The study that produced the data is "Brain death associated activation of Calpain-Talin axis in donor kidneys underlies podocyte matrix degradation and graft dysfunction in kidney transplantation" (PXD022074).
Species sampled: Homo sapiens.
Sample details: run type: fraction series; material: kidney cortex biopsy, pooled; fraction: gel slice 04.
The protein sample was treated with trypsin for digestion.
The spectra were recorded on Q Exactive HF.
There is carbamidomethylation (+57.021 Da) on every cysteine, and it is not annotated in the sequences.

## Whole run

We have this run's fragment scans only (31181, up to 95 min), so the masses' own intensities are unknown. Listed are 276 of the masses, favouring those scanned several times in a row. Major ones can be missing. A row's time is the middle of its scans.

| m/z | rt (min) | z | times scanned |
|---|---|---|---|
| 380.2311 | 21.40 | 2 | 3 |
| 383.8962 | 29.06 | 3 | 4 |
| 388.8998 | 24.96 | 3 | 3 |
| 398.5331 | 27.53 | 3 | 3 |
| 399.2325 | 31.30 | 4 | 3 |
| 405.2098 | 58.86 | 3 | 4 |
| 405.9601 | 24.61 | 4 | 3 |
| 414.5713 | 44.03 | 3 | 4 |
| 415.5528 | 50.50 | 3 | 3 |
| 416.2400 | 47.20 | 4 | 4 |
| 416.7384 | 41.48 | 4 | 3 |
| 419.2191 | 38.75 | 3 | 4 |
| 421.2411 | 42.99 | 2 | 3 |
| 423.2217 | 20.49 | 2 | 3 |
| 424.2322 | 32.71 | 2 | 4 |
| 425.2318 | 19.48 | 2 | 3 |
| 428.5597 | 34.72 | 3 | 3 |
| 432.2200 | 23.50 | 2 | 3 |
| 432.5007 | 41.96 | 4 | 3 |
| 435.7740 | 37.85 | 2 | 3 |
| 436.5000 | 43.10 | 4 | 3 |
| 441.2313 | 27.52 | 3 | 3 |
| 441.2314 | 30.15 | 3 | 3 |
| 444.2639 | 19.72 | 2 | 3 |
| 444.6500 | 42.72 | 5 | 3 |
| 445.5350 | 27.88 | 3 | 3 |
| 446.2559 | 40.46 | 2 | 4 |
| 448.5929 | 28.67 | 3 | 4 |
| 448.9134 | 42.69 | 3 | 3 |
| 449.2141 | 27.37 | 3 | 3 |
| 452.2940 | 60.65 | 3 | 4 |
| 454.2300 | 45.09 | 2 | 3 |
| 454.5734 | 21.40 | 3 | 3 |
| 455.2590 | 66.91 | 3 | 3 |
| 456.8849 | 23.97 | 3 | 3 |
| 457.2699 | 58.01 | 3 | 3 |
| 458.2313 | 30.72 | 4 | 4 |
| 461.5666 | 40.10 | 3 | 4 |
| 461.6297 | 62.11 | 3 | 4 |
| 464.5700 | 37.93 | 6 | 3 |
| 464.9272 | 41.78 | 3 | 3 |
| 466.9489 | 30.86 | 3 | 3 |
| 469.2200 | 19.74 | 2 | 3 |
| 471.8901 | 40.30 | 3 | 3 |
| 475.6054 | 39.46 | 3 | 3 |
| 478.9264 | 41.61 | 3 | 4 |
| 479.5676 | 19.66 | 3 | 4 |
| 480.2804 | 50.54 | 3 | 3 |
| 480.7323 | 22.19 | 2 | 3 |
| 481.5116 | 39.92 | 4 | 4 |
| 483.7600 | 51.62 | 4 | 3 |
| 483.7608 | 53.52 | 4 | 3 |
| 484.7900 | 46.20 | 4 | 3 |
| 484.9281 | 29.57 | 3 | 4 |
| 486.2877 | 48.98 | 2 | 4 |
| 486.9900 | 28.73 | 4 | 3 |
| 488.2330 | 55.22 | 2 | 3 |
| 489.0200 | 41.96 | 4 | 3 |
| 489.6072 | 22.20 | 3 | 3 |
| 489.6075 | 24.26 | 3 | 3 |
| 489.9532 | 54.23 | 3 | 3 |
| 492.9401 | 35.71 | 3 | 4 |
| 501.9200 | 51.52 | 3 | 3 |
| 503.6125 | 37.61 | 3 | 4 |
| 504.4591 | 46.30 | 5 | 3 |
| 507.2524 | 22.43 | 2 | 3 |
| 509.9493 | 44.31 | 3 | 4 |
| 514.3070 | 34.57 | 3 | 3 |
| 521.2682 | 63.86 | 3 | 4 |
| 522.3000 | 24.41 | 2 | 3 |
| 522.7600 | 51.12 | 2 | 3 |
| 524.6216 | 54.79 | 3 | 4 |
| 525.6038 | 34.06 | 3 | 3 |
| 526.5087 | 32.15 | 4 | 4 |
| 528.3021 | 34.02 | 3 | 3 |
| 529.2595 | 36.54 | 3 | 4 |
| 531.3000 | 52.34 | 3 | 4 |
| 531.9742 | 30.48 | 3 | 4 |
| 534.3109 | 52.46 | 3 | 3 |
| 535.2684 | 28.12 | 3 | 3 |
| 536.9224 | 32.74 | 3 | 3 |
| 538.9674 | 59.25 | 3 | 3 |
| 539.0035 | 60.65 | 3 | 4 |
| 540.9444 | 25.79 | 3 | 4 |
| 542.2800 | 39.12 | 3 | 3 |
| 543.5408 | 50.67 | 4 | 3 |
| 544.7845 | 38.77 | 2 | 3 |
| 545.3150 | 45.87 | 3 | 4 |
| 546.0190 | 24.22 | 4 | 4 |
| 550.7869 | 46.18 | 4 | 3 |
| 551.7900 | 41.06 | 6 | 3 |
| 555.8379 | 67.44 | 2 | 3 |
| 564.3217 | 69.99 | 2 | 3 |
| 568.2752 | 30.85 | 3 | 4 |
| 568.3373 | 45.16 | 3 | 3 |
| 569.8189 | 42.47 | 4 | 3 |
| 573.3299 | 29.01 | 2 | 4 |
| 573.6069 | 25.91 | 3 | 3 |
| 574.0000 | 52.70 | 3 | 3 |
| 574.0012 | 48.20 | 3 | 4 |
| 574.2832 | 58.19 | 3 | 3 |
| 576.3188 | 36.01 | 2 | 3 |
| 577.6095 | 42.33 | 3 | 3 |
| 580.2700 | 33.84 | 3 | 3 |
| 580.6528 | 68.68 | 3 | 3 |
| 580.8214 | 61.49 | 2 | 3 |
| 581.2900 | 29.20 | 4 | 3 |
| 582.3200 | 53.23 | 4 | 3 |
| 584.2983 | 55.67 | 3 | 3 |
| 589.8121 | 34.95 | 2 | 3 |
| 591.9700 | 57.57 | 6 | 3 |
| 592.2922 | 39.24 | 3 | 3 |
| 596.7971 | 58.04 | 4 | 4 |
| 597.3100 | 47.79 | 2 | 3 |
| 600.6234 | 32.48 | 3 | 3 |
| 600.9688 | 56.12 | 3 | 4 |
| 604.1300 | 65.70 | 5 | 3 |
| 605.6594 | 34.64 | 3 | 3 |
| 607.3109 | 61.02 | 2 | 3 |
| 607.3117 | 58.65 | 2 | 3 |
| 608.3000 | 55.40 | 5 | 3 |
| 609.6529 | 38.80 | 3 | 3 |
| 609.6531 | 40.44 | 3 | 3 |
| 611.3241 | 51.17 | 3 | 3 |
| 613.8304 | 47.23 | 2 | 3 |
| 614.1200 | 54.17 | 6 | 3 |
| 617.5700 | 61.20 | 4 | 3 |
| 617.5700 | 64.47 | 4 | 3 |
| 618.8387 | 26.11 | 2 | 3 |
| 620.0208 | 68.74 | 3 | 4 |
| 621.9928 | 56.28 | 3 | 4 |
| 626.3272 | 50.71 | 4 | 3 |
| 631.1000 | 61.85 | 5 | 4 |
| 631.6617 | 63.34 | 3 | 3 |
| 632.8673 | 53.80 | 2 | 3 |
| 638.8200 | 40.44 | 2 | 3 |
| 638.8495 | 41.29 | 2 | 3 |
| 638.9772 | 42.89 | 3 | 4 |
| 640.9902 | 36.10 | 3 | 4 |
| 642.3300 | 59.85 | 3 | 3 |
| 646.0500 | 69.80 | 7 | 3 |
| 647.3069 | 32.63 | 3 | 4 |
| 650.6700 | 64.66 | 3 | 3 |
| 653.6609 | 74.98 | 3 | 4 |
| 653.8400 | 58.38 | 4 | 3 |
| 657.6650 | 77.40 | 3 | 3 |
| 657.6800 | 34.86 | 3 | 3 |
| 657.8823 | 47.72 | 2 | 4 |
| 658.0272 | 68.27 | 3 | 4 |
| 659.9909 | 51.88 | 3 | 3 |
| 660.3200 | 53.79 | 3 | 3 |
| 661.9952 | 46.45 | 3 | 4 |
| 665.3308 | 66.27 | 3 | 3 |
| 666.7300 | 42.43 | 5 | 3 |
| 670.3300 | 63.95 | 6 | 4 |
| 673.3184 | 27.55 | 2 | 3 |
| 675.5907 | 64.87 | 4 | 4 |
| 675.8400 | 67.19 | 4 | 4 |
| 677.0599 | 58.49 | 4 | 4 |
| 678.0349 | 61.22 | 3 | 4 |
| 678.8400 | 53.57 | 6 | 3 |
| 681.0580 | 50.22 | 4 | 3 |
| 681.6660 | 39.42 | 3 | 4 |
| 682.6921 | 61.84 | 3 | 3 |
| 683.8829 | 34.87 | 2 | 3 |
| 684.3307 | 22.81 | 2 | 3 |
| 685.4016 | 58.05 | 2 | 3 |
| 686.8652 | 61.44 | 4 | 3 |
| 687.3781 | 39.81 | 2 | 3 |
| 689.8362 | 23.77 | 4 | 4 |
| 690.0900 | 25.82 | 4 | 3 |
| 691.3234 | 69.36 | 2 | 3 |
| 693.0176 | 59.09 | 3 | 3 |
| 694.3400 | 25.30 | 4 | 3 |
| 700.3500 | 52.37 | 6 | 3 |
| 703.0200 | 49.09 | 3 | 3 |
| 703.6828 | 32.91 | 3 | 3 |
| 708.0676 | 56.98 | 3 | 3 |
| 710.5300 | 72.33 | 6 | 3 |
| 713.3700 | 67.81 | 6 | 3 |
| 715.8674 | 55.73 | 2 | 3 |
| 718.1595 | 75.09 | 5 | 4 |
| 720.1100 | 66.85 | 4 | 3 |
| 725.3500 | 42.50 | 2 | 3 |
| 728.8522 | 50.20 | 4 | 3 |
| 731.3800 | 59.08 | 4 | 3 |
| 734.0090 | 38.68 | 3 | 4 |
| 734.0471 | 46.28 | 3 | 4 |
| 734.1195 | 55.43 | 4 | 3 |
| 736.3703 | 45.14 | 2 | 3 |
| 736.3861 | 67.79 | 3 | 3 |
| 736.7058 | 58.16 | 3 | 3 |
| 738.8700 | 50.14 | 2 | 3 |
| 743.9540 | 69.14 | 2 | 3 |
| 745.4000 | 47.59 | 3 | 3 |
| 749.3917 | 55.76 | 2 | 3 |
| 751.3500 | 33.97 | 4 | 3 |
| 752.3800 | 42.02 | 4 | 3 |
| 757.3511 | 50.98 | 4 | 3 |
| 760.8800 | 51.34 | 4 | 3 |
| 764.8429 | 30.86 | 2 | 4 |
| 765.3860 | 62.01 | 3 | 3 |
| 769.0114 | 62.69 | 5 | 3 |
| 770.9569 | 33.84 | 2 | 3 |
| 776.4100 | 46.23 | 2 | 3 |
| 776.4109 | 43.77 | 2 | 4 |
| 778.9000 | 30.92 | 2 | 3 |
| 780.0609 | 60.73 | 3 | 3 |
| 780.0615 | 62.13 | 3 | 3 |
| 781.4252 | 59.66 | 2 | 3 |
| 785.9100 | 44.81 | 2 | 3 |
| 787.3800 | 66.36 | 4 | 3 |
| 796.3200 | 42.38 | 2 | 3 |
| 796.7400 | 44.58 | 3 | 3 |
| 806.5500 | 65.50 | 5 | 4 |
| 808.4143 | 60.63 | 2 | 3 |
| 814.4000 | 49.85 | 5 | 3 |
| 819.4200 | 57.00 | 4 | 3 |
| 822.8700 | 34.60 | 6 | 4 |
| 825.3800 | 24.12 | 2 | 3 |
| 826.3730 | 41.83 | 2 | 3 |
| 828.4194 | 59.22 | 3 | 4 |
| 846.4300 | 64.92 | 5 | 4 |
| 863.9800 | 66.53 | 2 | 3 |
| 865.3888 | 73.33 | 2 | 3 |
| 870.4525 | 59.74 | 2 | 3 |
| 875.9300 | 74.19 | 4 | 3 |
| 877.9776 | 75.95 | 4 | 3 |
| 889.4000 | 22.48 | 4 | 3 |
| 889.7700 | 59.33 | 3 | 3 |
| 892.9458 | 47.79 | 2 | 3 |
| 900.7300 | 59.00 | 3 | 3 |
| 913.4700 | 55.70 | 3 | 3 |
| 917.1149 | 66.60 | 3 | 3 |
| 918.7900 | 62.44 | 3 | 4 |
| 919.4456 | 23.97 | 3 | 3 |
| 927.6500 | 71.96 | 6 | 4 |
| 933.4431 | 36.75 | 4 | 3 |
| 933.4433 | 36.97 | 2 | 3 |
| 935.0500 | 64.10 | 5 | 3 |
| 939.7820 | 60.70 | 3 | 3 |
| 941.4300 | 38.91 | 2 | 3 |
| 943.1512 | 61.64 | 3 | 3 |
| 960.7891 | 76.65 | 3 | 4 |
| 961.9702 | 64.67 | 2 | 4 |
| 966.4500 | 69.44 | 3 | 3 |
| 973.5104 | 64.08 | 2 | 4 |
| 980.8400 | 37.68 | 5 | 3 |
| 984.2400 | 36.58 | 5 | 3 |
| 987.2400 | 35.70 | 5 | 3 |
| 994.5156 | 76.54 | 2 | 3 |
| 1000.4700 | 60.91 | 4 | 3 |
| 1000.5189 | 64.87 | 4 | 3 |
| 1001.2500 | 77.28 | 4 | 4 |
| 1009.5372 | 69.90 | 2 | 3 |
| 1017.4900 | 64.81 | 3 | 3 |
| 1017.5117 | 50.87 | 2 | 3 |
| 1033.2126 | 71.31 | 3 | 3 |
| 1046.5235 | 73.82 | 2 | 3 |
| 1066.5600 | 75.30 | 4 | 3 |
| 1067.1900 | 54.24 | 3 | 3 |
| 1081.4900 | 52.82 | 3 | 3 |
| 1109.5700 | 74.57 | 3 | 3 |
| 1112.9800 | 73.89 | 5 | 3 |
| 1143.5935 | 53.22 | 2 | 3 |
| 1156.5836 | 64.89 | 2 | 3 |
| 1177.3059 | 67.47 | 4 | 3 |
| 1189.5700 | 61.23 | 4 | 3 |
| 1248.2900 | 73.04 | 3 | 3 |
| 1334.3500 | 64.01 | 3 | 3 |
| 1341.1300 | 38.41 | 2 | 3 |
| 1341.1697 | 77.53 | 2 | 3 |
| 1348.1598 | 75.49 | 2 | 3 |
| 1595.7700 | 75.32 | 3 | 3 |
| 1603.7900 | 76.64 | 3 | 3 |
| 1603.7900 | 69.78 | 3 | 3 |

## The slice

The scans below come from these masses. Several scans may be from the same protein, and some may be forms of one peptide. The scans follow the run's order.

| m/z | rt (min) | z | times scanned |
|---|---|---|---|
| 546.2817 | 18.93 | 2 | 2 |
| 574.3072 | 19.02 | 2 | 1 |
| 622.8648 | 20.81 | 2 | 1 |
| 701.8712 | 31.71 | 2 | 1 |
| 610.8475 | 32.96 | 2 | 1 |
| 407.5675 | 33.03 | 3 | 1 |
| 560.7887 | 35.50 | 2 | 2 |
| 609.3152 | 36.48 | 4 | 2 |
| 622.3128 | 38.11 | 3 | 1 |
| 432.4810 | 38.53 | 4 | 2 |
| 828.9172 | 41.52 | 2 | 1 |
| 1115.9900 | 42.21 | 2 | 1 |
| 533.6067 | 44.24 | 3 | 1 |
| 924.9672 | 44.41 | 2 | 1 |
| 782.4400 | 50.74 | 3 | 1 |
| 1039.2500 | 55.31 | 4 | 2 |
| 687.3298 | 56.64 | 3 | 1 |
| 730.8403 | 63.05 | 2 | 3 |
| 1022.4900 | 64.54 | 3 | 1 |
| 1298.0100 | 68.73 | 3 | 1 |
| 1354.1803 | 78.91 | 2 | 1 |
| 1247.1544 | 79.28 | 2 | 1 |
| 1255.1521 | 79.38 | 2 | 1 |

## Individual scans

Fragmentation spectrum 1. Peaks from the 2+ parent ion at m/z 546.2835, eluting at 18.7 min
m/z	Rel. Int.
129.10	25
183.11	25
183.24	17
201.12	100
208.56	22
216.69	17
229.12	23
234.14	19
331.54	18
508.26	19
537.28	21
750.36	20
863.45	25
Proposed peptide: EVLQNHHSK
Assignment confidence: very high, 99%
Other possibilities: none
Fragment annotation:
234.14  y2
508.26  y4
750.36  y6
863.45  y7
229.12  b2
129.10  y1-H2O
201.12  a2
537.28  precursor-H2O 2+

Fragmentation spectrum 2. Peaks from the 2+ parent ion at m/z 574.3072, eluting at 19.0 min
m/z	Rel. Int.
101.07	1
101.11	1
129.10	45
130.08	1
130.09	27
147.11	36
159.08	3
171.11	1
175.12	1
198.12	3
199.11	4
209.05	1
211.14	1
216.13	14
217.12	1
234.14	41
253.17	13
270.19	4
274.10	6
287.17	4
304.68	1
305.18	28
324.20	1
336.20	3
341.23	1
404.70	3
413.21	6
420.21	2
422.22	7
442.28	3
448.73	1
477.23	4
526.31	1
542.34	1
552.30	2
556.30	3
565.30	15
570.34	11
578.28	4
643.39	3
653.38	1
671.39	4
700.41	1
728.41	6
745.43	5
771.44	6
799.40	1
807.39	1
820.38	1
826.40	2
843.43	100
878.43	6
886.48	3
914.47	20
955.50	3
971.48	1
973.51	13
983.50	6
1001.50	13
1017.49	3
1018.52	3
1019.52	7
Proposed peptide: IRATQTGDASK
Assignment confidence: very high, 99%
Other possibilities: none
Fragment annotation:
147.11  y1
234.14  y2
305.18  y3
420.21  y4
477.23  y5
578.28  y6
807.39  y8
878.43  y9
270.19  b2
341.23  b3
442.28  b4
570.34  b5
671.39  b6
336.20  b6 2+
728.41  b7
843.43  b8
422.22  b8 2+
914.47  b9
1001.50  b10
129.10  y1-H2O
130.09  y1-NH3
216.13  y2-H2O
217.12  y2-NH3
287.17  y3-H2O
1017.49  y10-NH3
253.17  b2-NH3
324.20  b3-NH3
653.38  b6-H2O
826.40  b8-NH3
413.21  b8-H2O 2+
448.73  b9-H2O 2+
983.50  b10-H2O
542.34  a5
643.39  a6
700.41  a7
886.48  a9
973.51  a10
565.30  precursor-H2O 2+
159.08  internal-TG
274.10  internal-TGD
101.07  immonium Q
101.11  immonium K

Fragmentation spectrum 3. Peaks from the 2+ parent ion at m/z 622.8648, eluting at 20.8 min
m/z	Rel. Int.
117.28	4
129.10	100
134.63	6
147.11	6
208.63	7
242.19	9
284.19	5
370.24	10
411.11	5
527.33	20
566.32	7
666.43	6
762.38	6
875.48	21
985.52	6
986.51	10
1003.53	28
Proposed peptide: KLQETKELQK
Assignment confidence: high, 90%
Other possibilities: none
Fragment annotation:
147.11  y1
875.48  y7
1003.53  y8
242.19  b2
370.24  b3
129.10  y1-H2O
985.52  y8-H2O
986.51  y8-NH3

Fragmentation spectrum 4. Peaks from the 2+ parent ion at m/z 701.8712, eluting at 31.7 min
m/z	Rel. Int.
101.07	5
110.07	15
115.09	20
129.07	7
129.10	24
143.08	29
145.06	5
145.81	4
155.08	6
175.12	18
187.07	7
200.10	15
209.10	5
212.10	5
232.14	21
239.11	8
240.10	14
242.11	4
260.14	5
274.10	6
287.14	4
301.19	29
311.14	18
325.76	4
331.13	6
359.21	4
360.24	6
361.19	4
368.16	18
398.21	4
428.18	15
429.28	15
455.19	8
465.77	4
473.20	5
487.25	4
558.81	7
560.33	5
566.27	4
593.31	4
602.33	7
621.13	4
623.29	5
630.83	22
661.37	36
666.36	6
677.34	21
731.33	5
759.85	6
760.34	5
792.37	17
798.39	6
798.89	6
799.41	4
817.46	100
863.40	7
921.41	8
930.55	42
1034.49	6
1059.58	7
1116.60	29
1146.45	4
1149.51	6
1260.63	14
Proposed peptide: AAGSGELGVTMKGPK
Assignment confidence: very high, 99%
Other possibilities: none
Fragment annotation:
301.19  y3
429.28  y4
560.33  y5
661.37  y6
817.46  y8
930.55  y9
465.77  y9 2+
1059.58  y10
1116.60  y11
558.81  y11 2+
602.33  y12 2+
630.83  y13 2+
666.36  y14 2+
143.08  b2
200.10  b3
287.14  b4
473.20  b6
129.10  y1-H2O
593.31  y12-H2O 2+
455.19  b6-H2O
115.09  a2
101.07  internal-AG-CO
129.07  internal-AG
145.06  internal-GS
155.08  internal-GP
187.07  internal-GE
260.14  internal-MK
274.10  internal-SGE
331.13  internal-GSGE
361.19  internal-TMK

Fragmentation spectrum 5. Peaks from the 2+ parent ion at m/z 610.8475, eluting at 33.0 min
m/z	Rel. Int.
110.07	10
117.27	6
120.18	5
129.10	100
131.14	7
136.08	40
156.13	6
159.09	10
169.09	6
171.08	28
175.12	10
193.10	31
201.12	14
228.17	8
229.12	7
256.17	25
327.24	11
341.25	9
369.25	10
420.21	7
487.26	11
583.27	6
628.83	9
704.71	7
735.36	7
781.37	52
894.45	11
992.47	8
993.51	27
Proposed peptide: VKVLPTYDASK
Assignment confidence: very high, 99%
Other possibilities: none
Fragment annotation:
420.21  y4
583.27  y5
781.37  y7
894.45  y8
228.17  b2
327.24  b3
129.10  y1-H2O
341.25  internal-KVL
136.08  immonium Y

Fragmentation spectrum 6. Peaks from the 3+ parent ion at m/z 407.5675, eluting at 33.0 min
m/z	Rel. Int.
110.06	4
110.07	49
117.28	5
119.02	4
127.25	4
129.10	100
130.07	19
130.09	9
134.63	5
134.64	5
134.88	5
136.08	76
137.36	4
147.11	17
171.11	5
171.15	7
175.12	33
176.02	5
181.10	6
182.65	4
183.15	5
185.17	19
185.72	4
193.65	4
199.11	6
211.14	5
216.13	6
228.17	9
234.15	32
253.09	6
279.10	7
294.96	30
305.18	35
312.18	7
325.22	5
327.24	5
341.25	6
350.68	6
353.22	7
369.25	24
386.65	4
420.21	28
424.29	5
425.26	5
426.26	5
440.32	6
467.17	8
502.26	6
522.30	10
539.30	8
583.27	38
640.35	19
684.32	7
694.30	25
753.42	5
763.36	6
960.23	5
The same neutral mass as scan 5, in a different charge state and at about the same time. The peaks in common include scan 5's b2, b3, y4 and y5.
Proposed peptide: VKVLPTYDASK
Assignment confidence: very high, 99%
Other possibilities: none
Fragment annotation:
147.11  y1
234.15  y2
305.18  y3
420.21  y4
583.27  y5
684.32  y6
228.17  b2
327.24  b3
440.32  b4
129.10  y1-H2O
130.09  y1-NH3
216.13  y2-H2O
763.36  y7-H2O
211.14  b2-NH3
341.25  internal-KVL
136.08  immonium Y

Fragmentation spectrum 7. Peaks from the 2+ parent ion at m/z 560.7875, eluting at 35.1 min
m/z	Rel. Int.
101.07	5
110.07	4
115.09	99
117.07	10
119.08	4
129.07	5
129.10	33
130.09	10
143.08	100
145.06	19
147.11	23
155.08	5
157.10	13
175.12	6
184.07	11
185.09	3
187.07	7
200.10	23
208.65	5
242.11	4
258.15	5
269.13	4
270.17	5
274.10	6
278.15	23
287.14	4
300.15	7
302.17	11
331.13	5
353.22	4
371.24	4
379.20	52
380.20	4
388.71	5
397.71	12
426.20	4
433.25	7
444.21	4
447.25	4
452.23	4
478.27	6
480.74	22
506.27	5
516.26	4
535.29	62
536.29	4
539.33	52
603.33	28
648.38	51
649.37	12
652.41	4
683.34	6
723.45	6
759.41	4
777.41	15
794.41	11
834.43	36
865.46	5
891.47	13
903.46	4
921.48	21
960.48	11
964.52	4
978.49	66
Against scan 4, this peptide measures about 282.17 Da lighter. The peaks in common include that scan's b2, b3 and b4. Moved by the same mass: scan 4's y4 to 147.11 (y1 here), y5 to 278.15 (y2 here), y6 to 379.20 (y3 here), y8 to 535.29 (y5 here), y9 to 648.38 (y6 here).
Proposed peptide: AAGSGELGVTMK
Assignment confidence: very high, 99%
Other possibilities: none
Fragment annotation:
147.11  y1
278.15  y2
379.20  y3
478.27  y4
535.29  y5
648.38  y6
777.41  y7
834.43  y8
921.48  y9
978.49  y10
143.08  b2
200.10  b3
287.14  b4
129.10  y1-H2O
130.09  y1-NH3
759.41  y7-H2O
903.46  y9-H2O
452.23  y9-H2O 2+
960.48  y10-H2O
480.74  y10-H2O 2+
516.26  y11-H2O 2+
269.13  b4-H2O
115.09  a2
101.07  internal-AG-CO
117.07  internal-GS-CO
129.07  internal-AG
145.06  internal-GS
157.10  internal-GV
187.07  internal-GE
258.15  internal-GVT
274.10  internal-SGE
300.15  internal-GEL
331.13  internal-GSGE

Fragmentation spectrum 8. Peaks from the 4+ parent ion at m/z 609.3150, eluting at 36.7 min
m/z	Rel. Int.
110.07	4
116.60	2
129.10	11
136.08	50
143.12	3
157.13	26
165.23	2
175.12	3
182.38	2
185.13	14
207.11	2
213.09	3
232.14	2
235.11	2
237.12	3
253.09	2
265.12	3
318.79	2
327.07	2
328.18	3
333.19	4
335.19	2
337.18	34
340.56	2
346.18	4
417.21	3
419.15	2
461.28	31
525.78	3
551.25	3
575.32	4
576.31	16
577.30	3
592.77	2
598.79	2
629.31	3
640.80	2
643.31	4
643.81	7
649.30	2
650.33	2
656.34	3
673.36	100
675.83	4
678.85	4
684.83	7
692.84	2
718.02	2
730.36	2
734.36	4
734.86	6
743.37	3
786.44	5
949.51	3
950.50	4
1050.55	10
Proposed peptide: AIVHDNKDGTYAVTYIPDKTGR
Assignment confidence: very high, 99%
Other possibilities: none
Fragment annotation:
175.12  y1
232.14  y2
333.19  y3
461.28  y4
576.31  y5
673.36  y6
337.18  y6 2+
786.44  y7
949.51  y8
1050.55  y9
525.78  y9 2+
575.32  y10 2+
185.13  b2
650.33  b6
643.31  b12 2+
692.84  b13 2+
743.37  b14 2+
656.34  y6-NH3
328.18  y6-H2O 2+
598.79  b11-H2O 2+
734.36  b14-H2O 2+
734.86  b14-NH3 2+
157.13  a2
207.11  internal-YA-CO
213.09  internal-PD
235.11  internal-YA
237.12  internal-TY-CO
253.09  internal-HD
265.12  internal-TY
110.07  immonium H
136.08  immonium Y

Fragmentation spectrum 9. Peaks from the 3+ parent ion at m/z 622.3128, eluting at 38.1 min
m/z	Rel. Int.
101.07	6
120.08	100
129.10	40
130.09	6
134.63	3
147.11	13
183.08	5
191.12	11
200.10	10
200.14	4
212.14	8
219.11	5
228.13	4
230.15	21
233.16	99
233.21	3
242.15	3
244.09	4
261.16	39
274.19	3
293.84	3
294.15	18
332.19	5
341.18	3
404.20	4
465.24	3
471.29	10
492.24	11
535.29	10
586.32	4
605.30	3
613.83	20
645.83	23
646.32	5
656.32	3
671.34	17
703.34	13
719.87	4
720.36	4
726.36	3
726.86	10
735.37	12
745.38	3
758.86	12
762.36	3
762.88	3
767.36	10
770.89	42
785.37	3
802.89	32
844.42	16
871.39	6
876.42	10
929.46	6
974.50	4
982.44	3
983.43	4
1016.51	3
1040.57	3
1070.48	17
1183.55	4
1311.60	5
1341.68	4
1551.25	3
Proposed peptide: IFAQDGEGQRIDIQM(+15.99)K
Assignment confidence: very high, 99%
Other possibilities: none
Fragment annotation:
147.11  y1
294.15  y2
535.29  y4
645.83  y11 2+
703.34  y12 2+
767.36  y13 2+
802.89  y14 2+
876.42  y15 2+
261.16  b2
332.19  b3
129.10  y1-H2O
130.09  y1-NH3
230.15  y2-CH4SO
471.29  y4-CH4SO
586.32  y5-CH4SO
745.38  y6-H2O
613.83  y11-CH4SO 2+
671.34  y12-CH4SO 2+
735.37  y13-CH4SO 2+
758.86  y13-NH3 2+
770.89  y14-CH4SO 2+
844.42  y15-CH4SO 2+
233.16  a2
191.12  internal-FA-CO
200.10  internal-AQ
219.11  internal-FA
242.15  internal-IQ
244.09  internal-QD
101.07  immonium Q
120.08  immonium F

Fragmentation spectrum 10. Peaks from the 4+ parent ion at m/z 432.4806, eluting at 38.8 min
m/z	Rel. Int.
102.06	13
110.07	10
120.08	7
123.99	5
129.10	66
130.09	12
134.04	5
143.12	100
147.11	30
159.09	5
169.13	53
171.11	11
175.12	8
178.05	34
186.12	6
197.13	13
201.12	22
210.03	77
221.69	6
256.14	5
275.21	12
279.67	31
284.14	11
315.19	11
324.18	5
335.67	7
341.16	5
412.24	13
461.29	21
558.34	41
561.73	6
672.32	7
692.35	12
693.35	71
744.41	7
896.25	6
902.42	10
Proposed peptide: PVTEKDLAEDAPWKK
Assignment confidence: very high, 99%
Other possibilities: none
Fragment annotation:
147.11  y1
275.21  y2
461.29  y3
558.34  y4
279.67  y4 2+
315.19  y5 2+
744.41  y6
197.13  b2
335.67  b6 2+
129.10  y1-H2O
130.09  y1-NH3
169.13  a2
412.24  internal-PWK
102.06  immonium E
159.09  immonium W

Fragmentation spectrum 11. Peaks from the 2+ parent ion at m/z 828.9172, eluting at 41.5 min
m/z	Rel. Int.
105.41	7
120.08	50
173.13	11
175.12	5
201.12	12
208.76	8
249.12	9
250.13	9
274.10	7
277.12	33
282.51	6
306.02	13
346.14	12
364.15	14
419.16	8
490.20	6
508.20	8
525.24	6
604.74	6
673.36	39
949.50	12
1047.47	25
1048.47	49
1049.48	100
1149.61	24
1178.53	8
Compared with scan 8, the neutral mass is about 777.41 Da lighter. Shared peaks include scan 8's y1, y6 and y8.
Proposed peptide: DGTYAVTYIPDKTGR
Assignment confidence: high, 90%
Other possibilities: none
Fragment annotation:
175.12  y1
673.36  y6
949.50  y8
1149.61  y10
274.10  b3
508.20  b5
419.16  b4-H2O
490.20  b5-H2O
1178.53  b11-H2O

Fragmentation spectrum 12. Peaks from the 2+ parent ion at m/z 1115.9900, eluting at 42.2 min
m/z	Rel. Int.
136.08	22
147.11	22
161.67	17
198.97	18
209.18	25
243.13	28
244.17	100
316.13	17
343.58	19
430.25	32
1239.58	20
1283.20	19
Proposed peptide: IEYNDQNDGSCDVKYWPK
Assignment confidence: high, 90%
Other possibilities: none
Fragment annotation:
147.11  y1
244.17  y2
430.25  y3
1239.58  y10
243.13  b2
136.08  immonium Y

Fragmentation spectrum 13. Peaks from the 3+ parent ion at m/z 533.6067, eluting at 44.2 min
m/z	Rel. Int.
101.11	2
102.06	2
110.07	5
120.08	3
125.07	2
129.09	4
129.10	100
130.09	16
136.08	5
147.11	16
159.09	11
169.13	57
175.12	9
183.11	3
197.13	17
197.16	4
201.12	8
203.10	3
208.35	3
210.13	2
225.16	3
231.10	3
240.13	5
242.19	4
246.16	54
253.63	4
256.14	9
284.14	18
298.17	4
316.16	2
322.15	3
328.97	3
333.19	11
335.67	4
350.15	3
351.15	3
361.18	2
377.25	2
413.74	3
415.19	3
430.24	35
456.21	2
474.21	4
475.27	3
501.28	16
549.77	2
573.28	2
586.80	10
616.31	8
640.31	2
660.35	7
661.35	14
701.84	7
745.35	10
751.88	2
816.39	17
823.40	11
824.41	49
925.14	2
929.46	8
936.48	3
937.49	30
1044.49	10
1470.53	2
Against scan 10, the neutral mass is about 128.10 Da lighter. Shared peaks include that scan's b2, b6 2+ and y1. Moved by the same mass: scan 10's y3 to 333.19 (y2 here), y4 to 430.24 (y3 here), y6 to 616.31 (y5 here).
Proposed peptide: PVTEKDLAEDAPWK
Assignment confidence: very high, 99%
Other possibilities: none
Fragment annotation:
147.11  y1
333.19  y2
430.24  y3
501.28  y4
616.31  y5
745.35  y6
816.39  y7
929.46  y8
1044.49  y9
586.80  y10 2+
701.84  y12 2+
197.13  b2
298.17  b3
335.67  b6 2+
549.77  b10 2+
129.10  y1-H2O
130.09  y1-NH3
169.13  a2
101.11  immonium K
102.06  immonium E
159.09  immonium W

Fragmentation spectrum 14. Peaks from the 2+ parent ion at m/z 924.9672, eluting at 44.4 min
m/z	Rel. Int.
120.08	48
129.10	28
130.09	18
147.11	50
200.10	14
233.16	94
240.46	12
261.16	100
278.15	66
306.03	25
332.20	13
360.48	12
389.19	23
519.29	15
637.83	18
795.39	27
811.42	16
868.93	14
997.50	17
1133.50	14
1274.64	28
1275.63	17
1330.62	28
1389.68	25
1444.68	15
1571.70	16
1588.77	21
Relative to scan 9, this peptide measures about 16.00 Da lighter. The peaks in common include that scan's b2, b3 and y1. Moved by the same mass, divided by the ion's charge: scan 9's y2 to 278.15, y4 to 519.29, y11 2+ to 637.83.
Proposed peptide: IFAQDGEGQRIDIQMK
Assignment confidence: high, 90%
Other possibilities: none
Fragment annotation:
147.11  y1
278.15  y2
519.29  y4
1274.64  y11
637.83  y11 2+
1389.68  y12
1588.77  y14
261.16  b2
332.20  b3
129.10  y1-H2O
130.09  y1-NH3
389.19  y3-NH3
233.16  a2
200.10  internal-AQ
120.08  immonium F

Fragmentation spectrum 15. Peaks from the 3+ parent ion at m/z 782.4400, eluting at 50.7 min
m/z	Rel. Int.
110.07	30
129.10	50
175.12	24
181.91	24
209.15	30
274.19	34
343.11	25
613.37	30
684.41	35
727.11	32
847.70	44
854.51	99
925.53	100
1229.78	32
Proposed peptide: ARVLQSFTVDSSKAGLAPLEVR isolated at M+1
Assignment confidence: high, 90%
Other possibilities: none
Fragment annotation:
175.12  y1
274.19  y2
613.37  y5
854.51  y8

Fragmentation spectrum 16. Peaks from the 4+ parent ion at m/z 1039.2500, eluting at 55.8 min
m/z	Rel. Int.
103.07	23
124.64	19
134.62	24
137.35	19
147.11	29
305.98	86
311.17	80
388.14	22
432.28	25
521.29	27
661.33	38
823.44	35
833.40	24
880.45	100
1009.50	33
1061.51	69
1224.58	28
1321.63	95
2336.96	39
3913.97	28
Proposed peptide: GDFNKTGLVEPVNVVDN(+0.98)GDGTHTVTYTPSQEGPYMVSVK isolated at M+1
Assignment confidence: low, 40%
Other possibilities: GDFNKTGLVEPVNVVDNGDGTHTVTYTPSQEGPYMVSVK isolated at M+2 - very low, 10%; GDFNKTGLVEPVN(+0.98)VVDNGDGTHTVTYTPSQEGPYMVSVK isolated at M+1 - very low, 10%; something unlisted - low, 40%
Fragment annotation for the first candidate:
147.11  y1
432.28  y4
823.44  y7
880.45  y8
1009.50  y9
1224.58  y11
1321.63  y12
661.33  y12 2+
833.40  b8
1061.51  b10
311.17  internal-PVN

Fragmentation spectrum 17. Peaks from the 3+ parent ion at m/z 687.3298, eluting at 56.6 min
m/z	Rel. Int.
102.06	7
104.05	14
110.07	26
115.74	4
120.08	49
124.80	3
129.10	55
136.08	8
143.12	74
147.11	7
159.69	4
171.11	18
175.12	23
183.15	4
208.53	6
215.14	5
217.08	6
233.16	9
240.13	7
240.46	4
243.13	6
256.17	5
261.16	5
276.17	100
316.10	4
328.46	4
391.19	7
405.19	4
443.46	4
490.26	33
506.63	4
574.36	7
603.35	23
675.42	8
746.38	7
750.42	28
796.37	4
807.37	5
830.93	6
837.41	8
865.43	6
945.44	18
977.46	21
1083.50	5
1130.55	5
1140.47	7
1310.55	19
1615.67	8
Proposed peptide: GLSEGRTFEMSDFIVDTR
Assignment confidence: very high, 99%
Other possibilities: none
Fragment annotation:
175.12  y1
276.17  y2
391.19  y3
490.26  y4
603.35  y5
750.42  y6
865.43  y7
1083.50  y9
837.41  y14 2+
945.44  y16 2+
171.11  b2
977.46  b9
1310.55  b12
240.13  b3-H2O
143.12  a2
217.08  internal-SE
233.16  internal-FI-CO
261.16  internal-FI
102.06  immonium E
104.05  immonium M
120.08  immonium F

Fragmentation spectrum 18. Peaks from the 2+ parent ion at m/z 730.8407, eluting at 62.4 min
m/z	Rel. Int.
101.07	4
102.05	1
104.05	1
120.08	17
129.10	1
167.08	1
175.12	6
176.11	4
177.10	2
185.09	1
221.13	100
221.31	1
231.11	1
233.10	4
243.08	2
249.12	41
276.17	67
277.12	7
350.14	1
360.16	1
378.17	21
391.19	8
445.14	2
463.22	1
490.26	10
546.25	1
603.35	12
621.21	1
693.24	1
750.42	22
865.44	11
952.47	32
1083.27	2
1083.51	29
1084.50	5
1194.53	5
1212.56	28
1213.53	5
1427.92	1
Relative to scan 17, this peptide measures about 599.30 Da lighter. The peaks in common include scan 17's y1, y2, y3, y4, y5, y6, y7 and y9. Shifted by that mass: scan 17's b9 to 378.17 (b3 here).
Proposed peptide: TFEMSDFIVDTR
Assignment confidence: very high, 99%
Other possibilities: none
Fragment annotation:
175.12  y1
276.17  y2
391.19  y3
490.26  y4
603.35  y5
750.42  y6
865.44  y7
952.47  y8
1083.51  y9
1212.56  y10
249.12  b2
378.17  b3
231.11  b2-H2O
360.16  b3-H2O
221.13  a2
277.12  internal-FE
350.14  internal-SDF
463.22  internal-SDFI
102.05  immonium E
104.05  immonium M
120.08  immonium F

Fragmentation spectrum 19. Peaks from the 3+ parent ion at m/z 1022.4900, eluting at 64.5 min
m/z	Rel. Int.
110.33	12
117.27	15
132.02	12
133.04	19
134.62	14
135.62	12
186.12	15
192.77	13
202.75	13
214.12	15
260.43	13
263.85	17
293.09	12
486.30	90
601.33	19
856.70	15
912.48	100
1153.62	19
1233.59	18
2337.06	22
Proposed peptide: GSCFWVAESEEKVVGM(+15.99)VGALPVDDPTLR isolated at M+1
Assignment confidence: low, 60%
Other possibilities: something unlisted - low, 40%
Fragment annotation:
486.30  y4
601.33  y5
912.48  y8
1153.62  y11
186.12  y3-H2O 2+
133.04  immonium C(cam)

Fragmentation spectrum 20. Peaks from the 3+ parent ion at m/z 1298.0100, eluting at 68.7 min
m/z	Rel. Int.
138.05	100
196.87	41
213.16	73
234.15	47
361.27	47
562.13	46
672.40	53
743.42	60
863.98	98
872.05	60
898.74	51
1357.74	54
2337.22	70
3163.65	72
Proposed peptide: YTPTQQGNMQVLVTYGGDPIPKSPFTVGVAAPLDLSK isolated at M+2
Assignment confidence: low, 45%
Other possibilities: YTPTQQGN(+0.98)MQVLVTYGGDPIPKSPFTVGVAAPLDLSK isolated at M+1 - very low, 5%; something unlisted - low, 50%
Fragment annotation for the first candidate:
234.15  y2
672.40  y6
743.42  y7
863.98  y17 2+

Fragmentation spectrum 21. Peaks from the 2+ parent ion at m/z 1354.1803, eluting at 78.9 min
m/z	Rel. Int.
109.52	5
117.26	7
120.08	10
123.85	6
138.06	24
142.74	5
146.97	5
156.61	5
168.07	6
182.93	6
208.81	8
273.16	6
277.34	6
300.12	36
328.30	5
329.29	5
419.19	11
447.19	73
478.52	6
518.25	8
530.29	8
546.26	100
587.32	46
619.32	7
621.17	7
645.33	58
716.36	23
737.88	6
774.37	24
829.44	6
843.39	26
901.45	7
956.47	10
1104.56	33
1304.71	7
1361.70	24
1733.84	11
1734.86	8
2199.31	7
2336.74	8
Proposed peptide: (+26.02)-SADFVVESIGSEVGSLGFAIEGPSQAK
Assignment confidence: low, 40%
Other possibilities: something unlisted - low, 60%
Fragment annotation:
530.29  y5
587.32  y6
716.36  y7
829.44  y8
1361.70  y14
300.12  b3
447.19  b4
546.26  b5
645.33  b6
774.37  b7
843.39  b8-H2O
956.47  b9-H2O
419.19  a4
120.08  immonium F

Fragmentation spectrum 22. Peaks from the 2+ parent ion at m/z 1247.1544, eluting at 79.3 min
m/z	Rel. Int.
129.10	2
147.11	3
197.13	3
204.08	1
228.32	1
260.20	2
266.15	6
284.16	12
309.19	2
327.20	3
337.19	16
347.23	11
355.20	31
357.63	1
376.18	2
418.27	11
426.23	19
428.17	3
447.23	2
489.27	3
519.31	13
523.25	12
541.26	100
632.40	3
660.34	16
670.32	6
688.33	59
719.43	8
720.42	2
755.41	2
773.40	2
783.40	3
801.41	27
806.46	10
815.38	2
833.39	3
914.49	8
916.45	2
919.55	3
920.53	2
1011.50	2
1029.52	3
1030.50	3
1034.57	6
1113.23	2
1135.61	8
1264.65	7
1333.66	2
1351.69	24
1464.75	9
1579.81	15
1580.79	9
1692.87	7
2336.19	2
Proposed peptide: (+26.02)-LGSAADFLLDISETDLSSLTASIK
Assignment confidence: high, 90%
Other possibilities: none
Fragment annotation:
147.11  y1
260.20  y2
347.23  y3
418.27  y4
519.31  y5
632.40  y6
719.43  y7
806.46  y8
919.55  y9
1034.57  y10
1135.61  y11
1264.65  y12
1351.69  y13
1579.81  y15
1692.87  y16
197.13  b2
284.16  b3
355.20  b4
426.23  b5
541.26  b6
688.33  b7
801.41  b8
914.49  b9
1029.52  b10
129.10  y1-H2O
2336.19  y23-H2O
266.15  b3-H2O
337.19  b4-H2O
523.25  b6-H2O
670.32  b7-H2O
783.40  b8-H2O
1011.50  b10-H2O
327.20  a4
660.34  a7
376.18  internal-DFL
447.23  internal-ADFL
489.27  internal-DFLL

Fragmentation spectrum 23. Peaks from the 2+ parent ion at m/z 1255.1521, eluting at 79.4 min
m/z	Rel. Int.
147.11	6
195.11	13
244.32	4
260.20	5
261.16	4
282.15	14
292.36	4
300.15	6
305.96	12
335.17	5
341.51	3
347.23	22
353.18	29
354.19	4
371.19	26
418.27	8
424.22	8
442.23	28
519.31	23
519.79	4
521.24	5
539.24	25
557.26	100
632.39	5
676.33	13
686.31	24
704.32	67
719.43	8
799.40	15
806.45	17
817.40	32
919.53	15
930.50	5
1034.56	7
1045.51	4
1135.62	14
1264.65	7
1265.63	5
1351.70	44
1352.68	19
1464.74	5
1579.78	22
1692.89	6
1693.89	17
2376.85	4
Against scan 22, the neutral mass is about 16.00 Da heavier. The peaks in common include that scan's y7, y8, y9, y10, y11, y12, y13 and y16. Shifted by that mass: scan 22's b3 to 300.15, b4 to 371.19, b5 to 442.23, b6 to 557.26, b7 to 704.32.
Proposed peptide: (+42.01)-LGSAADFLLDISETDLSSLTASIK
Assignment confidence: high, 90%
Other possibilities: none
Fragment annotation:
147.11  y1
260.20  y2
347.23  y3
418.27  y4
519.31  y5
632.39  y6
719.43  y7
806.45  y8
919.53  y9
1034.56  y10
1135.62  y11
1264.65  y12
1351.70  y13
1579.78  y15
1692.89  y16
300.15  b3
371.19  b4
442.23  b5
557.26  b6
704.32  b7
817.40  b8
930.50  b9
1045.51  b10
195.11  b2-H2O
282.15  b3-H2O
353.18  b4-H2O
424.22  b5-H2O
539.24  b6-H2O
686.31  b7-H2O
799.40  b8-H2O
676.33  a7
261.16  internal-FL

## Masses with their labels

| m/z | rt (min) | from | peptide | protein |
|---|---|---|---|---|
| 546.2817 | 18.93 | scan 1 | EVLQNHHSK | PARP4 |
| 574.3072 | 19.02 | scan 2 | IRATQTGDASK | FLNB |
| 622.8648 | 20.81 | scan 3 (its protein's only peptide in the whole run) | KLQETKELQK | KIF14 (rests on one peptide) |
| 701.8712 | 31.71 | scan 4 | AAGSGELGVTMKGPK | FLNB |
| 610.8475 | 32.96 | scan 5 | VKVLPTYDASK | FLNB |
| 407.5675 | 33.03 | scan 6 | VKVLPTYDASK | FLNB |
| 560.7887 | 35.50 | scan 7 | AAGSGELGVTMK | FLNB |
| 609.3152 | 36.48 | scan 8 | AIVHDNKDGTYAVTYIPDKTGR | FLNB |
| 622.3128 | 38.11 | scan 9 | IFAQDGEGQRIDIQM(+15.99)K | FLNB |
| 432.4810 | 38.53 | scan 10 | PVTEKDLAEDAPWKK | FLNB |
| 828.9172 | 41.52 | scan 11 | DGTYAVTYIPDKTGR | FLNB |
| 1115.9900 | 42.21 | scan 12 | IEYNDQNDGSCDVKYWPK | FLNB |
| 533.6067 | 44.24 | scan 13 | PVTEKDLAEDAPWK | FLNB |
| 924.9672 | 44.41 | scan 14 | IFAQDGEGQRIDIQMK | FLNB |
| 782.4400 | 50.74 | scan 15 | ARVLQSFTVDSSKAGLAPLEVR isolated at M+1 | FLNB |
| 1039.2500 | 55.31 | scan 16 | GDFNKTGLVEPVNVVDN(+0.98)GDGTHTVTYTPSQEGPYMVSVK isolated at M+1 (only a guess) | a variant or close relative of FLNB, if the peptide is right |
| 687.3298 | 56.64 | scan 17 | GLSEGRTFEMSDFIVDTR | FLNB |
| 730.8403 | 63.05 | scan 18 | TFEMSDFIVDTR | FLNB |
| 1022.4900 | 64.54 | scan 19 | GSCFWVAESEEKVVGM(+15.99)VGALPVDDPTLR isolated at M+1 (uncertain) | NAT8, if the peptide is right |
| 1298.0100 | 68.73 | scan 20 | YTPTQQGNMQVLVTYGGDPIPKSPFTVGVAAPLDLSK isolated at M+2 (only a guess) | FLNB, if the peptide is right |
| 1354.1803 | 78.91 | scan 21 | (+26.02)-SADFVVESIGSEVGSLGFAIEGPSQAK (only a guess) | FLNB, if the peptide is right |
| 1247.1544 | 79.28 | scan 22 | (+26.02)-LGSAADFLLDISETDLSSLTASIK | FLNB |
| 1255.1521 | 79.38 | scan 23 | (+42.01)-LGSAADFLLDISETDLSSLTASIK | FLNB |

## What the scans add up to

- Scans 2, 4, 5, 6, 7, 8, 9, 10, 11, 12, 13, 14, 15, 17, 18, 22 and 23: 14 peptides of Filamin-B (FLNB, O75369). These scans cover residues 2-16, 481-495, 594-611, 682-697, 1437-1458, 1509-1519, 1566-1587, 1606-1616, 1920-1943 and 2011-2028 of its 2602 residues. Scans 16, 20 and 21 may belong here too.